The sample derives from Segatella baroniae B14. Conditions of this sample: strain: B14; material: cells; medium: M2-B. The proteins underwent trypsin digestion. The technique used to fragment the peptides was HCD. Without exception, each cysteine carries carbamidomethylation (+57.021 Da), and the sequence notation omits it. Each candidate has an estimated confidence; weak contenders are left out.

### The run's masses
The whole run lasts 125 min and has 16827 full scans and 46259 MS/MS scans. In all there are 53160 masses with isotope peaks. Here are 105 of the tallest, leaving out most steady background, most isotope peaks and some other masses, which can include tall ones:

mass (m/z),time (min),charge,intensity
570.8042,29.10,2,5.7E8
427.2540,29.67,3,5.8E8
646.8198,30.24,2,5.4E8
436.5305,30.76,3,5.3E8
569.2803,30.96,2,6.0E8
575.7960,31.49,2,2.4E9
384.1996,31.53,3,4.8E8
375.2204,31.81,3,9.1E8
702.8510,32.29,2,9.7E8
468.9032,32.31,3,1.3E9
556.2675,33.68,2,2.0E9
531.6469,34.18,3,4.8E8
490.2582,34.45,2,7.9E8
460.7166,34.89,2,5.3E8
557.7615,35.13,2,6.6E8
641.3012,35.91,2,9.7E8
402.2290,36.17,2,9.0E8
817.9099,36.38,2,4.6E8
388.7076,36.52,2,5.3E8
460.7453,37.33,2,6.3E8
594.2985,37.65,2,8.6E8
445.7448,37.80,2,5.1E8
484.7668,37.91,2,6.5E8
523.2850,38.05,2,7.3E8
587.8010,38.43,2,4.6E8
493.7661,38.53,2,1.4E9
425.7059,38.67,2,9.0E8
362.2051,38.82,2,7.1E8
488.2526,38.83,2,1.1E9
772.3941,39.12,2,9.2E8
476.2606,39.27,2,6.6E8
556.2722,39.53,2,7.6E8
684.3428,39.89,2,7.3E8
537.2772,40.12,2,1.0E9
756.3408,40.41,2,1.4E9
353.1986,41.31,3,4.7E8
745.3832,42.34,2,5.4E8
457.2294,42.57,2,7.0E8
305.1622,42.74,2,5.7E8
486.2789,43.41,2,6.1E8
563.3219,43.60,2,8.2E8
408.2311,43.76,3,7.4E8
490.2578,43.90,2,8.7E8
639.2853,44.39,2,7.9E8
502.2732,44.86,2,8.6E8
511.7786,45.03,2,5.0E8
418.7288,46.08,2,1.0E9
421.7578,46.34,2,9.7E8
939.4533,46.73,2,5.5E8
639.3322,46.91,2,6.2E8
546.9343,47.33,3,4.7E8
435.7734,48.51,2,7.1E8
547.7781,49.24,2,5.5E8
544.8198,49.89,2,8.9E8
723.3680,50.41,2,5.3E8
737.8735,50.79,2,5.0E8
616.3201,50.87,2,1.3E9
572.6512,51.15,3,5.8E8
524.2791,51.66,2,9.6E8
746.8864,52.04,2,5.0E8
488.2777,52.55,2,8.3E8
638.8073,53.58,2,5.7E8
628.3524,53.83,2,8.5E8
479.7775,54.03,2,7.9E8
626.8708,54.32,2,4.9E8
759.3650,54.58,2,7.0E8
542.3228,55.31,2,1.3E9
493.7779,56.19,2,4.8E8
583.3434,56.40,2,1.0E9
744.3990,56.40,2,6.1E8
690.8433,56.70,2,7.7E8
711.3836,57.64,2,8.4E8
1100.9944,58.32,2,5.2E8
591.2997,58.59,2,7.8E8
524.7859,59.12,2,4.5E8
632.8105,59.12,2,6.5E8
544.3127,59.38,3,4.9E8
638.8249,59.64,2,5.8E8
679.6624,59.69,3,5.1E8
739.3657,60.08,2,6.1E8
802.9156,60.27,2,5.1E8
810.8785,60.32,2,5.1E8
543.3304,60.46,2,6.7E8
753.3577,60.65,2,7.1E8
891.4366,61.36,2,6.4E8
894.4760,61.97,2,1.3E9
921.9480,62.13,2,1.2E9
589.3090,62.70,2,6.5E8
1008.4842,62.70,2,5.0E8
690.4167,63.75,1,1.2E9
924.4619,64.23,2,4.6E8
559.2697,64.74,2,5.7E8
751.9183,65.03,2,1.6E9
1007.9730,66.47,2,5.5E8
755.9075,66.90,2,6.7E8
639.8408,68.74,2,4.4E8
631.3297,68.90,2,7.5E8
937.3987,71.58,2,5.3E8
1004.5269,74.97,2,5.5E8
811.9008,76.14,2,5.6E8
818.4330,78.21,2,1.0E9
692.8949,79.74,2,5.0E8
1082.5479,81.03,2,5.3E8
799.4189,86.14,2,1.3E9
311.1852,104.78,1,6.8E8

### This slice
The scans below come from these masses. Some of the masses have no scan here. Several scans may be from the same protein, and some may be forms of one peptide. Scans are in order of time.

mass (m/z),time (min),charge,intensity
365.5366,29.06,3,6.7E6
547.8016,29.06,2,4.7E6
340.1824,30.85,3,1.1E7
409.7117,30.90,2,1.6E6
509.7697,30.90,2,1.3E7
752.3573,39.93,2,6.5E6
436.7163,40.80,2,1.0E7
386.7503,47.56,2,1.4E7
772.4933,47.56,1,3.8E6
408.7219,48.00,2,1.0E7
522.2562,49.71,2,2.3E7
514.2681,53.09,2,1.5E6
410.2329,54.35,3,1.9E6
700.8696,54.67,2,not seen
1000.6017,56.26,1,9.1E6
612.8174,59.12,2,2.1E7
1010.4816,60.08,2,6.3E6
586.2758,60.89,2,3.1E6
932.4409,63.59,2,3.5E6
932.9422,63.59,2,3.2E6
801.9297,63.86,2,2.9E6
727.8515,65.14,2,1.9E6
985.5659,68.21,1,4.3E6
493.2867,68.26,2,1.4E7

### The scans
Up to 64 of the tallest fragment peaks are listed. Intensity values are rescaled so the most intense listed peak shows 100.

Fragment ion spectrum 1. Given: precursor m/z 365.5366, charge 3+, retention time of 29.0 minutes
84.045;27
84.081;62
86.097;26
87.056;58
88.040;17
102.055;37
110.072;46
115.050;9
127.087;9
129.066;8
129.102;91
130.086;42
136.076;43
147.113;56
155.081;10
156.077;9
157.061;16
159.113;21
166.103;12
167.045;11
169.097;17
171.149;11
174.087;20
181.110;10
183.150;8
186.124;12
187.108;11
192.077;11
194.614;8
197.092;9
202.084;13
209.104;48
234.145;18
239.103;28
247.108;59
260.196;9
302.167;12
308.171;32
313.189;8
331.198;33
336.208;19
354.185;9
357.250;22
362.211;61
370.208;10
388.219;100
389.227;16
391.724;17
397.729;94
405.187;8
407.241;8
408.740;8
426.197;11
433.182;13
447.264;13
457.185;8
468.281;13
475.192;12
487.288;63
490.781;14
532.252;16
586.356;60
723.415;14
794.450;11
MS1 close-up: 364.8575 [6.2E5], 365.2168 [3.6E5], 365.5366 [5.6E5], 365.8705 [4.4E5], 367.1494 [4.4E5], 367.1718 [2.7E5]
Annotated peaks:
mz,ion
147.113,y1 +K
234.145,y2 +S
331.198,y3 +P
166.103,y3++
388.219,y4 +G
194.614,y4++
487.288,y5 +V
586.356,y6 +V
723.415,y7 +H
362.211,y7++
794.450,y8 +A
397.729,y8++
447.264,y9++ +V
490.781,y10++ +S
202.084,b2 +NS
129.102,y1-H2O
130.086,y1-NH3
313.189,y3-H2O
370.208,y4-H2O
87.056,a1
174.087,a2
127.087,internal GP-CO
155.081,internal GP
159.113,internal SV-CO
169.097,internal SV-H2O
181.110,internal AH-CO
187.108,internal SV
209.104,internal AH
308.171,internal VAH
407.241,internal VAHV
84.081,imm(K-NH3)
110.072,imm(H)
Peptide: NSVAHVVGPSK (99%)
Source protein: Organic solvent tolerance-like N-terminal domain-containing protein (PBR_2814, D8DZV3, Segatella baroniae)

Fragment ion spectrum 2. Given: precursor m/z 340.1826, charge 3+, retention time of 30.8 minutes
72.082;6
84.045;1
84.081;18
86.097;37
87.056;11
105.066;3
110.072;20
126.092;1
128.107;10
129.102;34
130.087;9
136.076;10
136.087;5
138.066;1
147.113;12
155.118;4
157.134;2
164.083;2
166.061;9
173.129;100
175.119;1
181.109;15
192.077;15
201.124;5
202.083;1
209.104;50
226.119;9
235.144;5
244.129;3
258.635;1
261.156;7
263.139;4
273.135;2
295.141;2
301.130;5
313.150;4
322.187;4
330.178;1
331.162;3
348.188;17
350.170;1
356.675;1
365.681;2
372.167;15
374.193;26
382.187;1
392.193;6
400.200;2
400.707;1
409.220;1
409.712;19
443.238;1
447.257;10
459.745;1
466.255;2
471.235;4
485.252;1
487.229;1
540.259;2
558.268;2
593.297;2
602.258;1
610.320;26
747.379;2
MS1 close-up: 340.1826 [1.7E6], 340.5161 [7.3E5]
Annotated peaks:
mz,ion
147.113,y1 +K
261.156,y2 +N
348.188,y3 +S
447.257,y4 +V
610.320,y5 +Y
747.379,y6 +H
374.193,y6++
409.712,y7++ +A
466.255,y8++ +I
201.124,b2 +SI
409.220,b4 +AH
129.102,y1-H2O
130.087,y1-NH3
244.129,y2-NH3
330.178,y3-H2O
331.162,y3-NH3
593.297,y5-NH3
365.681,y6-NH3++
400.707,y7-H2O++
173.129,a2
181.109,internal AH-CO
202.083,internal SN
209.104,internal AH
235.144,internal YV-CO
263.139,internal YV
273.135,internal HY-CO
301.130,internal HY
322.187,internal IAH
350.170,internal YVS
372.167,internal AHY
400.200,internal HYV
471.235,internal AHYV
485.252,internal IAHY
487.229,internal HYVS
72.082,imm(V)
84.081,imm(K-NH3)
86.097,imm(L/I)
87.056,imm(N)
110.072,imm(H)
136.076,imm(Y)
Peptide: SIAHYVSNK (99%)
Source protein: 3-deoxy-D-manno-octulosonate 8-phosphate phosphatase, YrbI family (PBR_1268, D8DTL7, Segatella baroniae)

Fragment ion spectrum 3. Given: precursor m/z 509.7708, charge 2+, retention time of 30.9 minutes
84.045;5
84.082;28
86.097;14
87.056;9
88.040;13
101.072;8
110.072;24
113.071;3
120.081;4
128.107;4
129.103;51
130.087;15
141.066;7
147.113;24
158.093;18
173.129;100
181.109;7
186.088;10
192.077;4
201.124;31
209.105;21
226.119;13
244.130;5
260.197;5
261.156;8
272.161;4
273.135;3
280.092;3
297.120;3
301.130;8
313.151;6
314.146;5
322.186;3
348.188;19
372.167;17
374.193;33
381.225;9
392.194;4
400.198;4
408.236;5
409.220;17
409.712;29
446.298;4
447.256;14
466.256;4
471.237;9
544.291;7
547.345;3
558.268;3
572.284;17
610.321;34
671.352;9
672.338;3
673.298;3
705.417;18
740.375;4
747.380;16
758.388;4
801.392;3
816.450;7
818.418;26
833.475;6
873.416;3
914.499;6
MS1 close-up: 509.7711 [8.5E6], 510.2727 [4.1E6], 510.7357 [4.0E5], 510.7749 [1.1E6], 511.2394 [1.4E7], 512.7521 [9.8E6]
Same neutral mass as scan 2, at another charge and at about the same time. Recurring here: scan 2's y2, y3, y4, y5, y6, y6++, y7++ and y8++.
Annotated peaks:
mz,ion
147.113,y1 +K
261.156,y2 +N
348.188,y3 +S
447.256,y4 +V
610.321,y5 +Y
747.380,y6 +H
374.193,y6++
818.418,y7 +A
409.712,y7++
466.256,y8++ +I
201.124,b2 +SI
272.161,b3 +A
409.220,b4 +H
572.284,b5 +Y
671.352,b6 +V
758.388,b7 +S
129.103,y1-H2O
130.087,y1-NH3
244.130,y2-NH3
801.392,y7-NH3
740.375,b7-H2O
173.129,a2
381.225,a4
544.291,a5
181.109,internal AH-CO
209.105,internal AH
273.135,internal HY-CO
301.130,internal HY
322.186,internal IAH
372.167,internal AHY
400.198,internal HYV
471.237,internal AHYV
84.082,imm(K-NH3)
86.097,imm(L/I)
87.056,imm(N)
110.072,imm(H)
Peptide: SIAHYVSNK (99%)
Source protein: 3-deoxy-D-manno-octulosonate 8-phosphate phosphatase, YrbI family (PBR_1268, D8DTL7, Segatella baroniae)
Probably mixed in: NAQGTTSVIK, charge 2, m/z 509.78; its peaks: b2 186.088, y2 260.197, b3 314.146, y4 446.298, y5 547.345, y7 705.417, y8 833.475

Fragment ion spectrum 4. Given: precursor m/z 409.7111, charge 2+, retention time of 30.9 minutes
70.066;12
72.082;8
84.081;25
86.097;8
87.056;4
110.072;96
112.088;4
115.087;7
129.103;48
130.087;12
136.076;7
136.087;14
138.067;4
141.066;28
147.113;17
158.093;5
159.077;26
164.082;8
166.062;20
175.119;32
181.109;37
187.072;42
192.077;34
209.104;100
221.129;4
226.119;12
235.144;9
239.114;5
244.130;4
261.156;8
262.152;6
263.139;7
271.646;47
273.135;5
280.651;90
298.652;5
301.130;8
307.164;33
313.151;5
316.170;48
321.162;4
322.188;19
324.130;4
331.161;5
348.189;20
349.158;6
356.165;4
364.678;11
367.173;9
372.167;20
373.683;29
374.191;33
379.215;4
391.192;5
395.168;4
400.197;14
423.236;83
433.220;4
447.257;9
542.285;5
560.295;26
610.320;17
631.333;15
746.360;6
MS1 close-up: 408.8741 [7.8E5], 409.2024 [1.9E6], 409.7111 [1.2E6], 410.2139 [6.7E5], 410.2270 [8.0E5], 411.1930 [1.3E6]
Relative to scan 2, the neutral mass is about 200.12 Da lighter. Recurring here: scan 2's y1, y2, y3, y4, y5 and y6++. Moved by the same mass: that scan's b4 to 209.104 (b2 here).
Annotated peaks:
mz,ion
147.113,y1 +K
261.156,y2 +N
348.189,y3 +S
447.257,y4 +V
610.320,y5 +Y
374.191,y6++ +H
209.104,b2 +AH
372.167,b3 +Y
129.103,y1-H2O
130.087,y1-NH3
244.130,y2-NH3
331.161,y3-NH3
181.109,a2
400.197,internal HYV
72.082,imm(V)
84.081,imm(K-NH3)
87.056,imm(N)
110.072,imm(H)
136.076,imm(Y)
Peptide: AHYVSNK (99%)
Source protein: 3-deoxy-D-manno-octulosonate 8-phosphate phosphatase, YrbI family (PBR_1268, D8DTL7, Segatella baroniae)

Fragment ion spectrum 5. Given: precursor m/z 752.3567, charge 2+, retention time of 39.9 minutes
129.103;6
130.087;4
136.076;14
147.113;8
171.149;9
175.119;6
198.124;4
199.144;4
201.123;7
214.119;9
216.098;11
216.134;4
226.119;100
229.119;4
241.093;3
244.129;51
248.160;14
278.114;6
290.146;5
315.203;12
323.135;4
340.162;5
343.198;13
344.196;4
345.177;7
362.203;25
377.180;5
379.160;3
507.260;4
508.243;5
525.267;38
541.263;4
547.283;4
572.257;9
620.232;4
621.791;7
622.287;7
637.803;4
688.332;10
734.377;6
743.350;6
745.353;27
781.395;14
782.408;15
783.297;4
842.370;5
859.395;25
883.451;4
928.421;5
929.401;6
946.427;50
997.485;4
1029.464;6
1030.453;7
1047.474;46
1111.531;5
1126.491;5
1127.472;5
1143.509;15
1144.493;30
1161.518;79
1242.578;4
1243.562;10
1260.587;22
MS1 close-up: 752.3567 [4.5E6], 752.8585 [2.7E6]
Annotated peaks:
mz,ion
147.113,y1 +K
248.160,y2 +T
362.203,y3 +N
525.267,y4 +Y
688.332,y5 +Y
745.353,y6 +G
859.395,y7 +N
946.427,y8 +S
1047.474,y9 +T
1161.518,y10 +N
1260.587,y11 +V
244.129,b3 +GSV
343.198,b4 +V
129.103,y1-H2O
130.087,y1-NH3
344.196,y3-H2O
345.177,y3-NH3
507.260,y4-H2O
508.243,y4-NH3
842.370,y7-NH3
928.421,y8-H2O
929.401,y8-NH3
1029.464,y9-H2O
1030.453,y9-NH3
1143.509,y10-H2O
1144.493,y10-NH3
572.257,y10-H2O++
1242.578,y11-H2O
1243.562,y11-NH3
621.791,y11-H2O++
622.287,y11-NH3++
226.119,b3-H2O
541.263,b6-NH3
216.134,a3
315.203,a4
743.350,parent-H2O++
171.149,internal VV-CO
199.144,internal VV
214.119,internal VN
216.098,internal NT
278.114,internal YN
379.160,internal YNT
136.076,imm(Y)
Peptide: GSVVNTSNGYYNTK (99%)
Source protein: Organic solvent tolerance-like N-terminal domain-containing protein (PBR_2814, D8DZV3, Segatella baroniae)

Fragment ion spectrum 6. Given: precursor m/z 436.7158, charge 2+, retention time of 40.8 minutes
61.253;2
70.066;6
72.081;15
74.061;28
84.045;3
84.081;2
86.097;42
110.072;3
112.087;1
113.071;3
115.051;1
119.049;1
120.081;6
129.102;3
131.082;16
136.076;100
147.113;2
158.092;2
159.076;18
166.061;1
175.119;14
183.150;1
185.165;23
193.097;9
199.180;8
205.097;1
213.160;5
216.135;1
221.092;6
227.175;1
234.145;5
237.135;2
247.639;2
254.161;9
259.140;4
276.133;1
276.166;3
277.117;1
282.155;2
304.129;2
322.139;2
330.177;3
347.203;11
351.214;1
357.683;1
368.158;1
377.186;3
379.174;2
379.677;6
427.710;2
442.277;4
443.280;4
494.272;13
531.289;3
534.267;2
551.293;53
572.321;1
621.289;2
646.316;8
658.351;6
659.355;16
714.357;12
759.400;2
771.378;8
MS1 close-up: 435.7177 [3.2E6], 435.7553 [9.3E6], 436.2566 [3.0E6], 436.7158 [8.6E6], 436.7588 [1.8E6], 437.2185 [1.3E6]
Annotated peaks:
mz,ion
175.119,y1 +R
276.166,y2 +T
347.203,y3 +A
494.272,y4 +F
247.639,y4++
551.293,y5 +G
714.357,y6 +Y
357.683,y6++
771.378,y7 +G
159.076,b2 +TG
322.139,b3 +Y
158.092,y1-NH3
259.140,y2-NH3
330.177,y3-NH3
534.267,y5-NH3
377.186,y7-H2O++
304.129,b3-H2O
74.061,a1
131.082,a2
427.710,parent-H2O++
193.097,internal GY-CO
205.097,internal GF
221.092,internal GY
276.133,internal GFA
368.158,internal YGF
112.087,imm(R-NH3)
120.081,imm(F)
136.076,imm(Y)
Peptide: TGYGFATR (99%)
Source protein: Organic solvent tolerance-like N-terminal domain-containing protein (PBR_2814, D8DZV3, Segatella baroniae)

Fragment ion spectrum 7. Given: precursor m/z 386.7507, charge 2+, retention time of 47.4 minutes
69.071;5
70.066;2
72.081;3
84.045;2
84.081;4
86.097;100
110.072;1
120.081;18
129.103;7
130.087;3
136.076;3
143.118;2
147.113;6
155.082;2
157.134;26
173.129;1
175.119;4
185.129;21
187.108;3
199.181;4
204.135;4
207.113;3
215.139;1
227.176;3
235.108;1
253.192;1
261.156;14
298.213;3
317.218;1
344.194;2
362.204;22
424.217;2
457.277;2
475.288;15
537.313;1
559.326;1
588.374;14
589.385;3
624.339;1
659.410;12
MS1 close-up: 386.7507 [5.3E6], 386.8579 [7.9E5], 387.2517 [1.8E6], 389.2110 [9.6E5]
Annotated peaks:
mz,ion
147.113,y1 +K
204.135,y2 +G
261.156,y3 +G
362.204,y4 +T
475.288,y5 +L
588.374,y6 +I
659.410,y7 +A
185.129,b2 +IA
298.213,b3 +I
129.103,y1-H2O
130.087,y1-NH3
187.108,y2-NH3
344.194,y4-H2O
457.277,y5-H2O
157.134,a2
199.181,internal IL-CO
215.139,internal LT
227.176,internal IL
84.081,imm(K-NH3)
86.097,imm(L/I)
Peptide: IAILTGGK (99%)
Source protein: 3-deoxy-D-manno-octulosonate 8-phosphate phosphatase, YrbI family (PBR_1268, D8DTL7, Segatella baroniae)

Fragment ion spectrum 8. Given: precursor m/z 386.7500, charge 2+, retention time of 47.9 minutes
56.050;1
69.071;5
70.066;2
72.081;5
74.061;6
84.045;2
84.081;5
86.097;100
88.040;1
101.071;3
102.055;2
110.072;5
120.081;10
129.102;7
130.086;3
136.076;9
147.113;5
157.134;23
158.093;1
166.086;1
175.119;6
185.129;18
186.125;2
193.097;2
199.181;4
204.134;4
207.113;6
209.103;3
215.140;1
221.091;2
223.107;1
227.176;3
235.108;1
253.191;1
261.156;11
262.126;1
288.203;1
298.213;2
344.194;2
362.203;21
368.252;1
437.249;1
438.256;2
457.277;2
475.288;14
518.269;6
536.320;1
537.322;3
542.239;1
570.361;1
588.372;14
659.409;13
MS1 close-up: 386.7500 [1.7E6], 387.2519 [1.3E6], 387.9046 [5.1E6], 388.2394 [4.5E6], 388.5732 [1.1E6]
Same precursor as scan 7 and at about the same time. The peaks in common include scan 7's b3, y1, y2, y3, y4, y5, y6 and y7.
Annotated peaks:
mz,ion
147.113,y1 +K
204.134,y2 +G
261.156,y3 +G
362.203,y4 +T
475.288,y5 +L
588.372,y6 +I
659.409,y7 +A
185.129,b2 +IA
298.213,b3 +I
129.102,y1-H2O
130.086,y1-NH3
186.125,y2-H2O
344.194,y4-H2O
457.277,y5-H2O
570.361,y6-H2O
157.134,a2
199.181,internal IL-CO
215.140,internal LT
227.176,internal IL
74.061,imm(T)
84.081,imm(K-NH3)
86.097,imm(L/I)
Peptide: IAILTGGK (99%)
Source protein: 3-deoxy-D-manno-octulosonate 8-phosphate phosphatase, YrbI family (PBR_1268, D8DTL7, Segatella baroniae)

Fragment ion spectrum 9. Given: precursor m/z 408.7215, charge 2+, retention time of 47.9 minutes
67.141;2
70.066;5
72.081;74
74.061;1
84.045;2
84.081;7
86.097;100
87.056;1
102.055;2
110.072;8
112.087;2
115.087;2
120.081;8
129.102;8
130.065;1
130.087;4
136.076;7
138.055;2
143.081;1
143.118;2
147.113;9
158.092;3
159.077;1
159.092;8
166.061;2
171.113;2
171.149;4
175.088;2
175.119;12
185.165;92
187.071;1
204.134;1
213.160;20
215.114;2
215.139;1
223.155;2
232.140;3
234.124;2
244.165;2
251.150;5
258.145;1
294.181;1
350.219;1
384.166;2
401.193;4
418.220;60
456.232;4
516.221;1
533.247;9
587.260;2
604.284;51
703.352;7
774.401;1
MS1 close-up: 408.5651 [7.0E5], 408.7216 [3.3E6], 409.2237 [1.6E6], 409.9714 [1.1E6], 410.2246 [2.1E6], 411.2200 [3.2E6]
Annotated peaks:
mz,ion
175.119,y1 +R
232.140,y2 +G
418.220,y3 +W
533.247,y4 +D
604.284,y5 +A
703.352,y6 +V
213.160,b2 +LV
158.092,y1-NH3
215.114,y2-NH3
401.193,y3-NH3
516.221,y4-NH3
587.260,y5-NH3
185.165,a2
143.118,internal VA-CO
159.077,internal AD-CO
171.113,internal VA
187.071,internal AD
72.081,imm(V)
86.097,imm(L/I)
112.087,imm(R-NH3)
159.092,imm(W)
Peptide: LVADWGR (99%)
Source protein: Organic solvent tolerance-like N-terminal domain-containing protein (PBR_2814, D8DZV3, Segatella baroniae)

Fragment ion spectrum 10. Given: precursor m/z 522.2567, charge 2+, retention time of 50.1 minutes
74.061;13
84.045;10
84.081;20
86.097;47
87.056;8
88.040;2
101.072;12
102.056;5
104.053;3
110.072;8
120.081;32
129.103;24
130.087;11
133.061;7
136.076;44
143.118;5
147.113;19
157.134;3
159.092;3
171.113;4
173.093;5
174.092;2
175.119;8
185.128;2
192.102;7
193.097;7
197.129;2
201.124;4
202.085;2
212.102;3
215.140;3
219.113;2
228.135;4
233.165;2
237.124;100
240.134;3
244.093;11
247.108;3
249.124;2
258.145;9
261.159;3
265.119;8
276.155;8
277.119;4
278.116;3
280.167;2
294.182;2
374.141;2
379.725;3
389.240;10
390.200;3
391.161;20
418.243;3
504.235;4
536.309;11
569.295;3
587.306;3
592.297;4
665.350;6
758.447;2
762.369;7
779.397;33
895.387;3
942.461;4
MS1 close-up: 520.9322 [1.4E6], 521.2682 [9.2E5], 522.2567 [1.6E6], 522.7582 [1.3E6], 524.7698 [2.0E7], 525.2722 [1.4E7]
Annotated peaks:
mz,ion
147.113,y1 +K
276.155,y2 +E
389.240,y3 +L
536.309,y4 +F
665.350,y5 +E
779.397,y6 +N
390.200,y6++
942.461,y7 +Y
265.119,b2 +TY
129.103,y1-H2O
130.087,y1-NH3
258.145,y2-H2O
762.369,y6-NH3
247.108,b2-H2O
74.061,a1
237.124,a2
233.165,internal FL-CO
244.093,internal NE
249.124,internal EF-CO
261.159,internal FL
277.119,internal EF
278.116,internal YN
391.161,internal NEF
84.045,imm(E-H2O)
84.081,imm(K-NH3)
86.097,imm(L/I)
87.056,imm(N)
102.056,imm(E)
120.081,imm(F)
136.076,imm(Y)
Peptide: TYNEFLEK (99%)
Source protein: 3-deoxy-D-manno-octulosonate 8-phosphate phosphatase, YrbI family (PBR_1268, D8DTL7, Segatella baroniae)

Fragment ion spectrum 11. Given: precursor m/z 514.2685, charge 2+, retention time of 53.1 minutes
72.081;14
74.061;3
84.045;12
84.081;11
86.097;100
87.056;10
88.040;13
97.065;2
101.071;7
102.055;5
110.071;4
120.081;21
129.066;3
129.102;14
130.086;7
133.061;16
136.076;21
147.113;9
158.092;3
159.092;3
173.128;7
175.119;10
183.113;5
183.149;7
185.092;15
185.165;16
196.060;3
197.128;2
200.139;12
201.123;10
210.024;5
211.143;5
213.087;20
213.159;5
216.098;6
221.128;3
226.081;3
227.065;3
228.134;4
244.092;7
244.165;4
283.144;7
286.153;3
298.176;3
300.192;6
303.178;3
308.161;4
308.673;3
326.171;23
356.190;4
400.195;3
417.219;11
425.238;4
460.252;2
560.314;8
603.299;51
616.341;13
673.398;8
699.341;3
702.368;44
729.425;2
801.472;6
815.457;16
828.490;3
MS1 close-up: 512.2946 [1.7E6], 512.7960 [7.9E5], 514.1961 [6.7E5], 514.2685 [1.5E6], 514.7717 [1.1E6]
Annotated peaks:
mz,ion
175.119,y1 +R
303.178,y3 +AG
417.219,y4 +N
603.299,y5 +W
702.368,y6 +V
815.457,y7 +I
213.087,b2 +DP
326.171,b3 +I
425.238,b4 +V
158.092,y1-NH3
286.153,y3-NH3
400.195,y4-NH3
308.161,b3-H2O
88.040,a1
185.092,a2
298.176,a3
101.071,internal AG-CO
129.066,internal AG
183.149,internal PI-CO
185.165,internal IV-CO
211.143,internal PI
213.159,internal IV
72.081,imm(V)
86.097,imm(L/I)
87.056,imm(N)
159.092,imm(W)
Peptide: DPIVWNAGR (99%)
Source protein: Organic solvent tolerance-like N-terminal domain-containing protein (PBR_2814, D8DZV3, Segatella baroniae)
Probably mixed in: SIVIPSSVAR, charge 2, m/z 514.81; its peaks: b2 201.123, b3 300.192, y6 616.341, y7 729.425, y8 828.490

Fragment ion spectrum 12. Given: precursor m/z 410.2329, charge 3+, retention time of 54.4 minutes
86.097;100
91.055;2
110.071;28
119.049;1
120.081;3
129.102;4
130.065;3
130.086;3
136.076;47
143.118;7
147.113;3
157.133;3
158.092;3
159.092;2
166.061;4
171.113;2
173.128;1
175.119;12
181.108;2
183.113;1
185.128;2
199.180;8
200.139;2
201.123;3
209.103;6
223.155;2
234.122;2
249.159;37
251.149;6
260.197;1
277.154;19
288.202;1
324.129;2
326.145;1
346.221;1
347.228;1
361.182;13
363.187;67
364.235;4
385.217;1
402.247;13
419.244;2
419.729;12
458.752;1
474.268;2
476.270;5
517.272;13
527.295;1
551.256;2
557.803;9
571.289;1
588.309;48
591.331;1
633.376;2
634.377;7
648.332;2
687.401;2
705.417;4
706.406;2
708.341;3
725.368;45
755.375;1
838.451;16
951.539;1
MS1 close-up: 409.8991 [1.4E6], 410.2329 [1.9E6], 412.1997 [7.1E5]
Annotated peaks:
mz,ion
175.119,y1 +R
288.202,y2 +L
402.247,y3 +N
517.272,y4 +D
588.309,y5 +A
725.368,y6 +H
363.187,y6++
838.451,y7 +I
419.729,y7++
951.539,y8 +L
476.270,y8++
557.803,y9++ +Y
277.154,b2 +IY
527.295,b9++
158.092,y1-NH3
385.217,y3-NH3
708.341,y6-NH3
249.159,a2
181.108,internal HA-CO
209.103,internal HA
223.155,internal IH-CO
251.149,internal IH
324.129,internal HAD
364.235,internal LIH
86.097,imm(L/I)
110.071,imm(H)
136.076,imm(Y)
Peptide: IYLIHADNLR via the M+1 peak (99%)
Source protein: Organic solvent tolerance-like N-terminal domain-containing protein (PBR_2814, D8DZV3, Segatella baroniae)

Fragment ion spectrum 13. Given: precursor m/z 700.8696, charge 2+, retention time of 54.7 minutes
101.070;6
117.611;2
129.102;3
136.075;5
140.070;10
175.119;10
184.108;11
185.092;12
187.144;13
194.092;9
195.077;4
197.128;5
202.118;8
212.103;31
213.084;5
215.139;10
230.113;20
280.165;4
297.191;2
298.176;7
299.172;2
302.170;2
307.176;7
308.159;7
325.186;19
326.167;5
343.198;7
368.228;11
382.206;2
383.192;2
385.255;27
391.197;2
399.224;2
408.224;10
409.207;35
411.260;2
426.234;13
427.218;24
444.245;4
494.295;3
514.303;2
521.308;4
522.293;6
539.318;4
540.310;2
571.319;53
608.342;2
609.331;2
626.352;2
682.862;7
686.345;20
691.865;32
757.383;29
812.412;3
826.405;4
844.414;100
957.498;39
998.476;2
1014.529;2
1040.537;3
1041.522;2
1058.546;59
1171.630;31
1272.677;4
Annotated peaks:
mz,ion
175.119,y1 +R
385.255,y3 +PL
514.303,y4 +E
571.319,y5 +G
686.345,y6 +D
757.383,y7 +A
844.414,y8 +S
957.498,y9 +L
1058.546,y10 +T
1171.630,y11 +I
1272.677,y12 +T
230.113,b2 +QT
343.198,b3 +I
444.245,b4 +T
368.228,y3-NH3
826.405,y8-H2O
1040.537,y10-H2O
1041.522,y10-NH3
212.103,b2-H2O
213.084,b2-NH3
325.186,b3-H2O
326.167,b3-NH3
426.234,b4-H2O
427.218,b4-NH3
539.318,b5-H2O
626.352,b6-H2O
812.412,b8-H2O
998.476,b10-H2O
101.070,a1
202.118,a2
691.865,parent-H2O++
187.144,internal TI-CO
197.128,internal TI-H2O
215.139,internal TI
302.170,internal TLS
Peptide: QTITLSADGEPLR (99%)
Source protein: 3-deoxy-D-manno-octulosonate 8-phosphate phosphatase, YrbI family (PBR_1268, D8DTL7, Segatella baroniae)

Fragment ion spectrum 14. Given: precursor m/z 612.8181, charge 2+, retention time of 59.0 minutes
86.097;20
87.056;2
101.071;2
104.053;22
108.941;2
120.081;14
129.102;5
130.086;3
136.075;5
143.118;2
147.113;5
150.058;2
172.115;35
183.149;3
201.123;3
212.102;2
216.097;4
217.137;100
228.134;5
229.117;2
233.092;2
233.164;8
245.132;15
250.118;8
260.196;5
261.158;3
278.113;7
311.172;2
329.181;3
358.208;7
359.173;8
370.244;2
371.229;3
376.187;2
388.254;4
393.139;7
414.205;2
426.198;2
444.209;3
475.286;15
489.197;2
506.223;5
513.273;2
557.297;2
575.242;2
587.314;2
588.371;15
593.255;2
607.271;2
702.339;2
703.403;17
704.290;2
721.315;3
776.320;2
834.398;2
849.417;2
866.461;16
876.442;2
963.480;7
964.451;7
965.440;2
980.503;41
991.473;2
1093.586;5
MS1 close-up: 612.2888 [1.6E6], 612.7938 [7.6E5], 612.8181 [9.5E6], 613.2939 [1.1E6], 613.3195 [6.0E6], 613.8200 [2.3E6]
Annotated peaks:
mz,ion
147.113,y1 +K
260.196,y2 +I
388.254,y3 +Q
475.286,y4 +S
588.371,y5 +L
703.403,y6 +D
866.461,y7 +Y
980.503,y8 +N
1093.586,y9 +I
245.132,b2 +MI
359.173,b3 +N
965.440,b8
129.102,y1-H2O
130.086,y1-NH3
370.244,y3-H2O
371.229,y3-NH3
963.480,y8-NH3
217.137,a2
201.123,internal LS
216.097,internal SQ
228.134,internal IN
229.117,internal DL
250.118,internal NY-CO
278.113,internal NY
311.172,internal LSQ-H2O
329.181,internal LSQ
393.139,internal NYD
444.209,internal DLSQ
506.223,internal INYD
86.097,imm(L/I)
87.056,imm(N)
101.071,imm(Q)
104.053,imm(M)
136.075,imm(Y)
Peptide: MINYDLSQIK (99%)
Source protein: 3-deoxy-D-manno-octulosonate 8-phosphate phosphatase, YrbI family (PBR_1268, D8DTL7, Segatella baroniae)

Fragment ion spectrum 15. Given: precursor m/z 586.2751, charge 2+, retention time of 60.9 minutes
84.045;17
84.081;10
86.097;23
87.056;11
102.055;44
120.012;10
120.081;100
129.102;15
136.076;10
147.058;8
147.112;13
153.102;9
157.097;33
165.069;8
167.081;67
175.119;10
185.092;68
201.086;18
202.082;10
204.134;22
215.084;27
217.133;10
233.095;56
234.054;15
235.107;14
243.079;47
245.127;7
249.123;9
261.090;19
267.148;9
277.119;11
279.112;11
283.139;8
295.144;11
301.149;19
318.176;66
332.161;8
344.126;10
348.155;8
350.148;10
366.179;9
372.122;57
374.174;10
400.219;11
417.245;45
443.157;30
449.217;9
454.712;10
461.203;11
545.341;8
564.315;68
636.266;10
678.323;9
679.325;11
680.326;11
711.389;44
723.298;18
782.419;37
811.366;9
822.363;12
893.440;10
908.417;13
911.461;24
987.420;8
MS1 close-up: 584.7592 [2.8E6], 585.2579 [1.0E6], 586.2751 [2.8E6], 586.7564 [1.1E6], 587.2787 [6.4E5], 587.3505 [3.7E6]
Annotated peaks:
mz,ion
147.112,y1 +K
204.134,y2 +G
318.176,y3 +N
417.245,y4 +V
564.315,y5 +F
782.419,y7 +AF
911.461,y8 +E
261.090,b2 +EM
129.102,y1-H2O
301.149,y3-NH3
400.219,y4-NH3
243.079,b2-H2O
372.122,b3-H2O
443.157,b4-H2O
102.055,a1
233.095,a2
201.086,internal EA
267.148,internal FF-CO
295.144,internal FF
348.155,internal EAF
366.179,internal AFF
84.045,imm(E-H2O)
84.081,imm(K-NH3)
87.056,imm(N)
120.081,imm(F)
Peptide: EMEAFFVNGK (99%)
Source protein: Organic solvent tolerance-like N-terminal domain-containing protein (PBR_2814, D8DZV3, Segatella baroniae)

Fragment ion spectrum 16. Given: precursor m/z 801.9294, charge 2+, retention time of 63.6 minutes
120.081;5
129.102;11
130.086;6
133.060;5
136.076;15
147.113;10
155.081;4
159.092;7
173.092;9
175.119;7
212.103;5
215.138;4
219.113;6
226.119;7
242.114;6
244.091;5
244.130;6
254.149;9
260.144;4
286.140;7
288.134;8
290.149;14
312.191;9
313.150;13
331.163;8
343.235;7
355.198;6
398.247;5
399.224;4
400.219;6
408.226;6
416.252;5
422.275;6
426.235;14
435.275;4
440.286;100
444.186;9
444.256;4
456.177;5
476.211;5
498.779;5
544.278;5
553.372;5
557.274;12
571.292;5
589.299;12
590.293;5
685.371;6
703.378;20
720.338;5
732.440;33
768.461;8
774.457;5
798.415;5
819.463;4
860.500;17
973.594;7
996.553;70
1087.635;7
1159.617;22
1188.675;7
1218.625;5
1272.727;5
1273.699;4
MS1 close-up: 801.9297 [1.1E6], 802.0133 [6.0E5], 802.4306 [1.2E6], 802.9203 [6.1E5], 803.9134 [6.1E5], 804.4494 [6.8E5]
Annotated peaks:
mz,ion
147.113,y1 +K
343.235,y3 +PV
440.286,y4 +P
553.372,y5 +I
768.461,y7 +SQ
996.553,y9 +PM
498.779,y9++
1159.617,y10 +Y
173.092,b2 +AT
331.163,b4 +GT
129.102,y1-H2O
130.086,y1-NH3
422.275,y4-H2O
155.081,b2-H2O
212.103,b3-H2O
313.150,b4-H2O
426.235,b5-H2O
589.299,b6-H2O
215.138,internal TL
557.274,internal PMSQI
136.076,imm(Y)
Peptide: ATGTLYPMSQIPPVK (99%)
Source protein: Organic solvent tolerance-like N-terminal domain-containing protein (PBR_2814, D8DZV3, Segatella baroniae)

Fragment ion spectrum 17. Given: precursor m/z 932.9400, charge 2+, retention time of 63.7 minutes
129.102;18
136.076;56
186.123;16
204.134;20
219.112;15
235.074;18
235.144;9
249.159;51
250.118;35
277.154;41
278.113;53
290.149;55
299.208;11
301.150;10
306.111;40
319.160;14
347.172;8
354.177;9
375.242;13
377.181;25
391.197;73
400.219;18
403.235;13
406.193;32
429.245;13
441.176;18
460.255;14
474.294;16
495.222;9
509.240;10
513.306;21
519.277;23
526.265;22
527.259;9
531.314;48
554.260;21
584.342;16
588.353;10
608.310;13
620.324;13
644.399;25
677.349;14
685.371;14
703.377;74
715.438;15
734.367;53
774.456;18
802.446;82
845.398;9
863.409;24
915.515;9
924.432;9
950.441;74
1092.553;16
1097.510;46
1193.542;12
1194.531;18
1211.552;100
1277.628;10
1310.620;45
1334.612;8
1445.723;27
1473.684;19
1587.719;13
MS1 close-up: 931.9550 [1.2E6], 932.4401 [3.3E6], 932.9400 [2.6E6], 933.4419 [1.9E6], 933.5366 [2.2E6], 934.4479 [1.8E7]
Annotated peaks:
mz,ion
204.134,y2 +GK
319.160,y3 +D
406.193,y4 +S
519.277,y5 +L
620.324,y6 +T
677.349,y7 +G
734.367,y8 +G
863.409,y9 +E
950.441,y10 +S
1097.510,y11 +F
1211.552,y12 +N
1310.620,y13 +V
1473.684,y14 +Y
1587.719,y15 +N
277.154,b2 +LY
391.197,b3 +N
554.260,b4 +Y
129.102,y1-H2O
186.123,y2-H2O
301.150,y3-H2O
845.398,y9-H2O
1193.542,y12-H2O
1194.531,y12-NH3
249.159,a2
526.265,a4
250.118,internal YN-CO
278.113,internal YN
377.181,internal NYV
441.176,internal YNY
136.076,imm(Y)
Peptide: LYNYVNFSEGGTLSDGK via the M+1 peak (99%)
Source protein: Organic solvent tolerance-like N-terminal domain-containing protein (PBR_2814, D8DZV3, Segatella baroniae)

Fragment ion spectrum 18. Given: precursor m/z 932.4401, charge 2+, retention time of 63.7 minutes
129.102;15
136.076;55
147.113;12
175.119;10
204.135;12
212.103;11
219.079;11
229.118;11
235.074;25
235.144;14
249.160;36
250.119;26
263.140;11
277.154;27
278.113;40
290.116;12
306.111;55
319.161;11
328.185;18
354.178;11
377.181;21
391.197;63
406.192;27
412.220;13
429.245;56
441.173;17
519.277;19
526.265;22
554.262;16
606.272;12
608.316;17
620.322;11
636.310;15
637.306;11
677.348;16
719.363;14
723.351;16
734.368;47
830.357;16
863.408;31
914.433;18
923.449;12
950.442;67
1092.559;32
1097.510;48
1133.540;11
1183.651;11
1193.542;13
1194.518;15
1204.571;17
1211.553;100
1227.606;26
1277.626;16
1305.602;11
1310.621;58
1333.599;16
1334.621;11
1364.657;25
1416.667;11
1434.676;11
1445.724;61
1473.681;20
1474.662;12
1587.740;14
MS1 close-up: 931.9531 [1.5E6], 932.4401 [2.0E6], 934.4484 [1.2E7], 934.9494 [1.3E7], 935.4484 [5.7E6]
Annotated peaks:
mz,ion
147.113,y1 +K
204.135,y2 +G
319.161,y3 +D
406.192,y4 +S
519.277,y5 +L
620.322,y6 +T
677.348,y7 +G
734.368,y8 +G
863.408,y9 +E
950.442,y10 +S
1097.510,y11 +F
1211.553,y12 +N
606.272,y12++
1310.621,y13 +V
1473.681,y14 +Y
1587.740,y15 +N
277.154,b2 +LY
391.197,b3 +N
554.262,b4 +Y
914.433,b7 +VNF
129.102,y1-H2O
1193.542,y12-H2O
1194.518,y12-NH3
636.310,b5-NH3
249.160,a2
526.265,a4
235.144,internal YV-CO
250.119,internal YN-CO
263.140,internal YV
278.113,internal YN
377.181,internal NYV
441.173,internal YNY
136.076,imm(Y)
Peptide: LYNYVNFSEGGTLSDGK (99%)
Source protein: Organic solvent tolerance-like N-terminal domain-containing protein (PBR_2814, D8DZV3, Segatella baroniae)

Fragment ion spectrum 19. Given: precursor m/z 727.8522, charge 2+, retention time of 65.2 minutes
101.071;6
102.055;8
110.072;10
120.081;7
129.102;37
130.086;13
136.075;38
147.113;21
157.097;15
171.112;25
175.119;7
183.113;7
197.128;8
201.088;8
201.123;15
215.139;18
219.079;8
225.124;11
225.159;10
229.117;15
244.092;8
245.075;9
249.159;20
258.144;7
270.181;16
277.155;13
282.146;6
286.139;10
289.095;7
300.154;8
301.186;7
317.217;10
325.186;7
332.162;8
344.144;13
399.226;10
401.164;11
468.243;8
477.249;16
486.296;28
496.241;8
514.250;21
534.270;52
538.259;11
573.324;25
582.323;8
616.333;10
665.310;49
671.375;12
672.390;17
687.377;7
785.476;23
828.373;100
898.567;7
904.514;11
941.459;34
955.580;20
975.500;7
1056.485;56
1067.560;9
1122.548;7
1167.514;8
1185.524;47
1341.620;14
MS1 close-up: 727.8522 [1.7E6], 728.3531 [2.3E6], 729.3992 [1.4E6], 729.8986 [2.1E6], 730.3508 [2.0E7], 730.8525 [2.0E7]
Annotated peaks:
mz,ion
147.113,y1 +K
317.217,y3 +AV
477.249,y4 +C
534.270,y5 +G
665.310,y6 +M
828.373,y7 +Y
941.459,y8 +I
1056.485,y9 +D
1185.524,y10 +E
1341.620,y12 +GV
171.112,b2 +LG
270.181,b3 +V
399.226,b4 +E
514.250,b5 +D
129.102,y1-H2O
130.086,y1-NH3
1167.514,y10-H2O
496.241,b5-H2O
157.097,internal GV
201.123,internal VE-CO
229.117,internal VE
245.075,internal ED
249.159,internal IY-CO
277.155,internal IY
286.139,internal GVE
289.095,internal GCA
344.144,internal VED
401.164,internal GVED
102.055,imm(E)
136.075,imm(Y)
Peptide: LGVEDIYMGCAVK (99%)
Source protein: 3-deoxy-D-manno-octulosonate 8-phosphate phosphatase, YrbI family (PBR_1268, D8DTL7, Segatella baroniae)

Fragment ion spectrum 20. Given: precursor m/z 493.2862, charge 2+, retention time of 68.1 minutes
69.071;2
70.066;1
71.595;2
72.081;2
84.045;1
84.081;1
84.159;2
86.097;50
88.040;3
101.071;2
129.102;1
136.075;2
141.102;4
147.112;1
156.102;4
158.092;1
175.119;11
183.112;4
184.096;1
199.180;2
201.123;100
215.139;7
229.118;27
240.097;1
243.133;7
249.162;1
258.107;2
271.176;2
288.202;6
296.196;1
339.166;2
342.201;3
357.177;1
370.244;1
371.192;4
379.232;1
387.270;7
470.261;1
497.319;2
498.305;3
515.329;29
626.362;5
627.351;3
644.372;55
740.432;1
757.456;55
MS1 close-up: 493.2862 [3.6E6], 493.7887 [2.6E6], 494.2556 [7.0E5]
Annotated peaks:
mz,ion
175.119,y1 +R
288.202,y2 +L
387.270,y3 +V
515.329,y4 +Q
644.372,y5 +E
757.456,y6 +I
379.232,y6++
229.118,b2 +DI
342.201,b3 +I
158.092,y1-NH3
271.176,y2-NH3
370.244,y3-NH3
497.319,y4-H2O
498.305,y4-NH3
626.362,y5-H2O
627.351,y5-NH3
740.432,y6-NH3
88.040,a1
201.123,a2
215.139,internal IE-CO
240.097,internal EQ-H2O
243.133,internal IE
258.107,internal EQ
339.166,internal EQV-H2O
357.177,internal EQV
371.192,internal IEQ
470.261,internal IEQV
72.081,imm(V)
84.045,imm(E-H2O)
86.097,imm(L/I)
101.071,imm(Q)
Peptide: DIIEQVLR (99%)
Source protein: 3-deoxy-D-manno-octulosonate 8-phosphate phosphatase, YrbI family (PBR_1268, D8DTL7, Segatella baroniae)

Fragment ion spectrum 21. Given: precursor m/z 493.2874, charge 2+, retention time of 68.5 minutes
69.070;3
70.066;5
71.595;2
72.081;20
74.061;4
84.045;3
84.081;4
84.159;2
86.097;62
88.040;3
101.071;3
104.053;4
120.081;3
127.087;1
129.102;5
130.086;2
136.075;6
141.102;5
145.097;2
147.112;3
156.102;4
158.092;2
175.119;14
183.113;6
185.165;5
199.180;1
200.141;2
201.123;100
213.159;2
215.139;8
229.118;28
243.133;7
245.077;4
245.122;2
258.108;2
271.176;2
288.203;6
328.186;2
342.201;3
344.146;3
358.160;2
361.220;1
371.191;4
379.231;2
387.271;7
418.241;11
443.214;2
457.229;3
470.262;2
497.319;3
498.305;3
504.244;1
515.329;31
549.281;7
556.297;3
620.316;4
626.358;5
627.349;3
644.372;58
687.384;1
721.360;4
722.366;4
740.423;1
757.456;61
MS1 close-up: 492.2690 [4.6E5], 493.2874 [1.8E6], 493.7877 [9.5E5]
Same precursor as scan 20 and at about the same time. The peaks in common include that scan's b3, y1, y2, y3, y4, y5, y6 and y6++.
Annotated peaks:
mz,ion
175.119,y1 +R
288.203,y2 +L
387.271,y3 +V
515.329,y4 +Q
644.372,y5 +E
757.456,y6 +I
379.231,y6++
229.118,b2 +DI
342.201,b3 +I
158.092,y1-NH3
271.176,y2-NH3
497.319,y4-H2O
498.305,y4-NH3
626.358,y5-H2O
627.349,y5-NH3
740.423,y6-NH3
88.040,a1
201.123,a2
215.139,internal IE-CO
243.133,internal IE
258.108,internal EQ
371.191,internal IEQ
470.262,internal IEQV
72.081,imm(V)
84.045,imm(E-H2O)
86.097,imm(L/I)
101.071,imm(Q)
Peptide: DIIEQVLR (99%)
Source protein: 3-deoxy-D-manno-octulosonate 8-phosphate phosphatase, YrbI family (PBR_1268, D8DTL7, Segatella baroniae)
Probably mixed in: VLDEVVVTAMGVSR, charge 3, m/z 492.27; its peaks: b2 213.159, b3 328.186, y3 361.220, y4 418.241, b4 457.229, y5 549.281, b5 556.297, y6 620.316

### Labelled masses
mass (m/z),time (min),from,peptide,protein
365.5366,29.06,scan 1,NSVAHVVGPSK,Organic solvent tolerance-like N-terminal domain-containing protein (D8DZV3)
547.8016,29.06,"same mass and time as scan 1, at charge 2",NSVAHVVGPSK,Organic solvent tolerance-like N-terminal domain-containing protein (D8DZV3)
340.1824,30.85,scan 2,SIAHYVSNK,"3-deoxy-D-manno-octulosonate 8-phosphate phosphatase, YrbI family (D8DTL7)"
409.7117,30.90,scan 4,AHYVSNK,"3-deoxy-D-manno-octulosonate 8-phosphate phosphatase, YrbI family (D8DTL7)"
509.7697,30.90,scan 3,SIAHYVSNK,"3-deoxy-D-manno-octulosonate 8-phosphate phosphatase, YrbI family (D8DTL7)"
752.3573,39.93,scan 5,GSVVNTSNGYYNTK,Organic solvent tolerance-like N-terminal domain-containing protein (D8DZV3)
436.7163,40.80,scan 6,TGYGFATR,Organic solvent tolerance-like N-terminal domain-containing protein (D8DZV3)
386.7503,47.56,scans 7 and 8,IAILTGGK,"3-deoxy-D-manno-octulosonate 8-phosphate phosphatase, YrbI family (D8DTL7)"
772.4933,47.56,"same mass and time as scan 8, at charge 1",IAILTGGK,"3-deoxy-D-manno-octulosonate 8-phosphate phosphatase, YrbI family (D8DTL7)"
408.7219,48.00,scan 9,LVADWGR,Organic solvent tolerance-like N-terminal domain-containing protein (D8DZV3)
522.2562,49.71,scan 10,TYNEFLEK,"3-deoxy-D-manno-octulosonate 8-phosphate phosphatase, YrbI family (D8DTL7)"
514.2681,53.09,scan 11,DPIVWNAGR,Organic solvent tolerance-like N-terminal domain-containing protein (D8DZV3)
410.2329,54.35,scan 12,IYLIHADNLR via the M+1 peak,Organic solvent tolerance-like N-terminal domain-containing protein (D8DZV3)
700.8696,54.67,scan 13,QTITLSADGEPLR,"3-deoxy-D-manno-octulosonate 8-phosphate phosphatase, YrbI family (D8DTL7)"
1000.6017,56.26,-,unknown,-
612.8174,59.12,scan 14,MINYDLSQIK,"3-deoxy-D-manno-octulosonate 8-phosphate phosphatase, YrbI family (D8DTL7)"
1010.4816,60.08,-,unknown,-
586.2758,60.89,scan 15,EMEAFFVNGK,Organic solvent tolerance-like N-terminal domain-containing protein (D8DZV3)
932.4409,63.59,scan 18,LYNYVNFSEGGTLSDGK,Organic solvent tolerance-like N-terminal domain-containing protein (D8DZV3)
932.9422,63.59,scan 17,LYNYVNFSEGGTLSDGK via the M+1 peak,Organic solvent tolerance-like N-terminal domain-containing protein (D8DZV3)
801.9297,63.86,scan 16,ATGTLYPMSQIPPVK,Organic solvent tolerance-like N-terminal domain-containing protein (D8DZV3)
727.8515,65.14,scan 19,LGVEDIYMGCAVK,"3-deoxy-D-manno-octulosonate 8-phosphate phosphatase, YrbI family (D8DTL7)"
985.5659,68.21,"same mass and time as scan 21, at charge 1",DIIEQVLR,"3-deoxy-D-manno-octulosonate 8-phosphate phosphatase, YrbI family (D8DTL7)"
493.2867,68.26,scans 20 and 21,DIIEQVLR,"3-deoxy-D-manno-octulosonate 8-phosphate phosphatase, YrbI family (D8DTL7)"

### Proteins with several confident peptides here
- Scans 1, 5, 6, 9, 11, 12, 15, 16, 17 and 18: 9 peptides of Organic solvent tolerance-like N-terminal domain-containing protein (PBR_2814, D8DZV3, Segatella baroniae). These scans cover residues 30-39, 134-150, 153-159, 193-203, 208-221, 281-288, 358-366, 410-419 and 472-486 of its 544 residues.
- Scans 2, 3, 4, 7, 8, 10, 13, 14, 19, 20 and 21: 8 peptides of 3-deoxy-D-manno-octulosonate 8-phosphate phosphatase, YrbI family (PBR_1268, D8DTL7, Segatella baroniae). These scans cover residues 1-10, 23-35, 55-62, 73-85, 88-95, 134-142 and 151-158 of its 172 residues.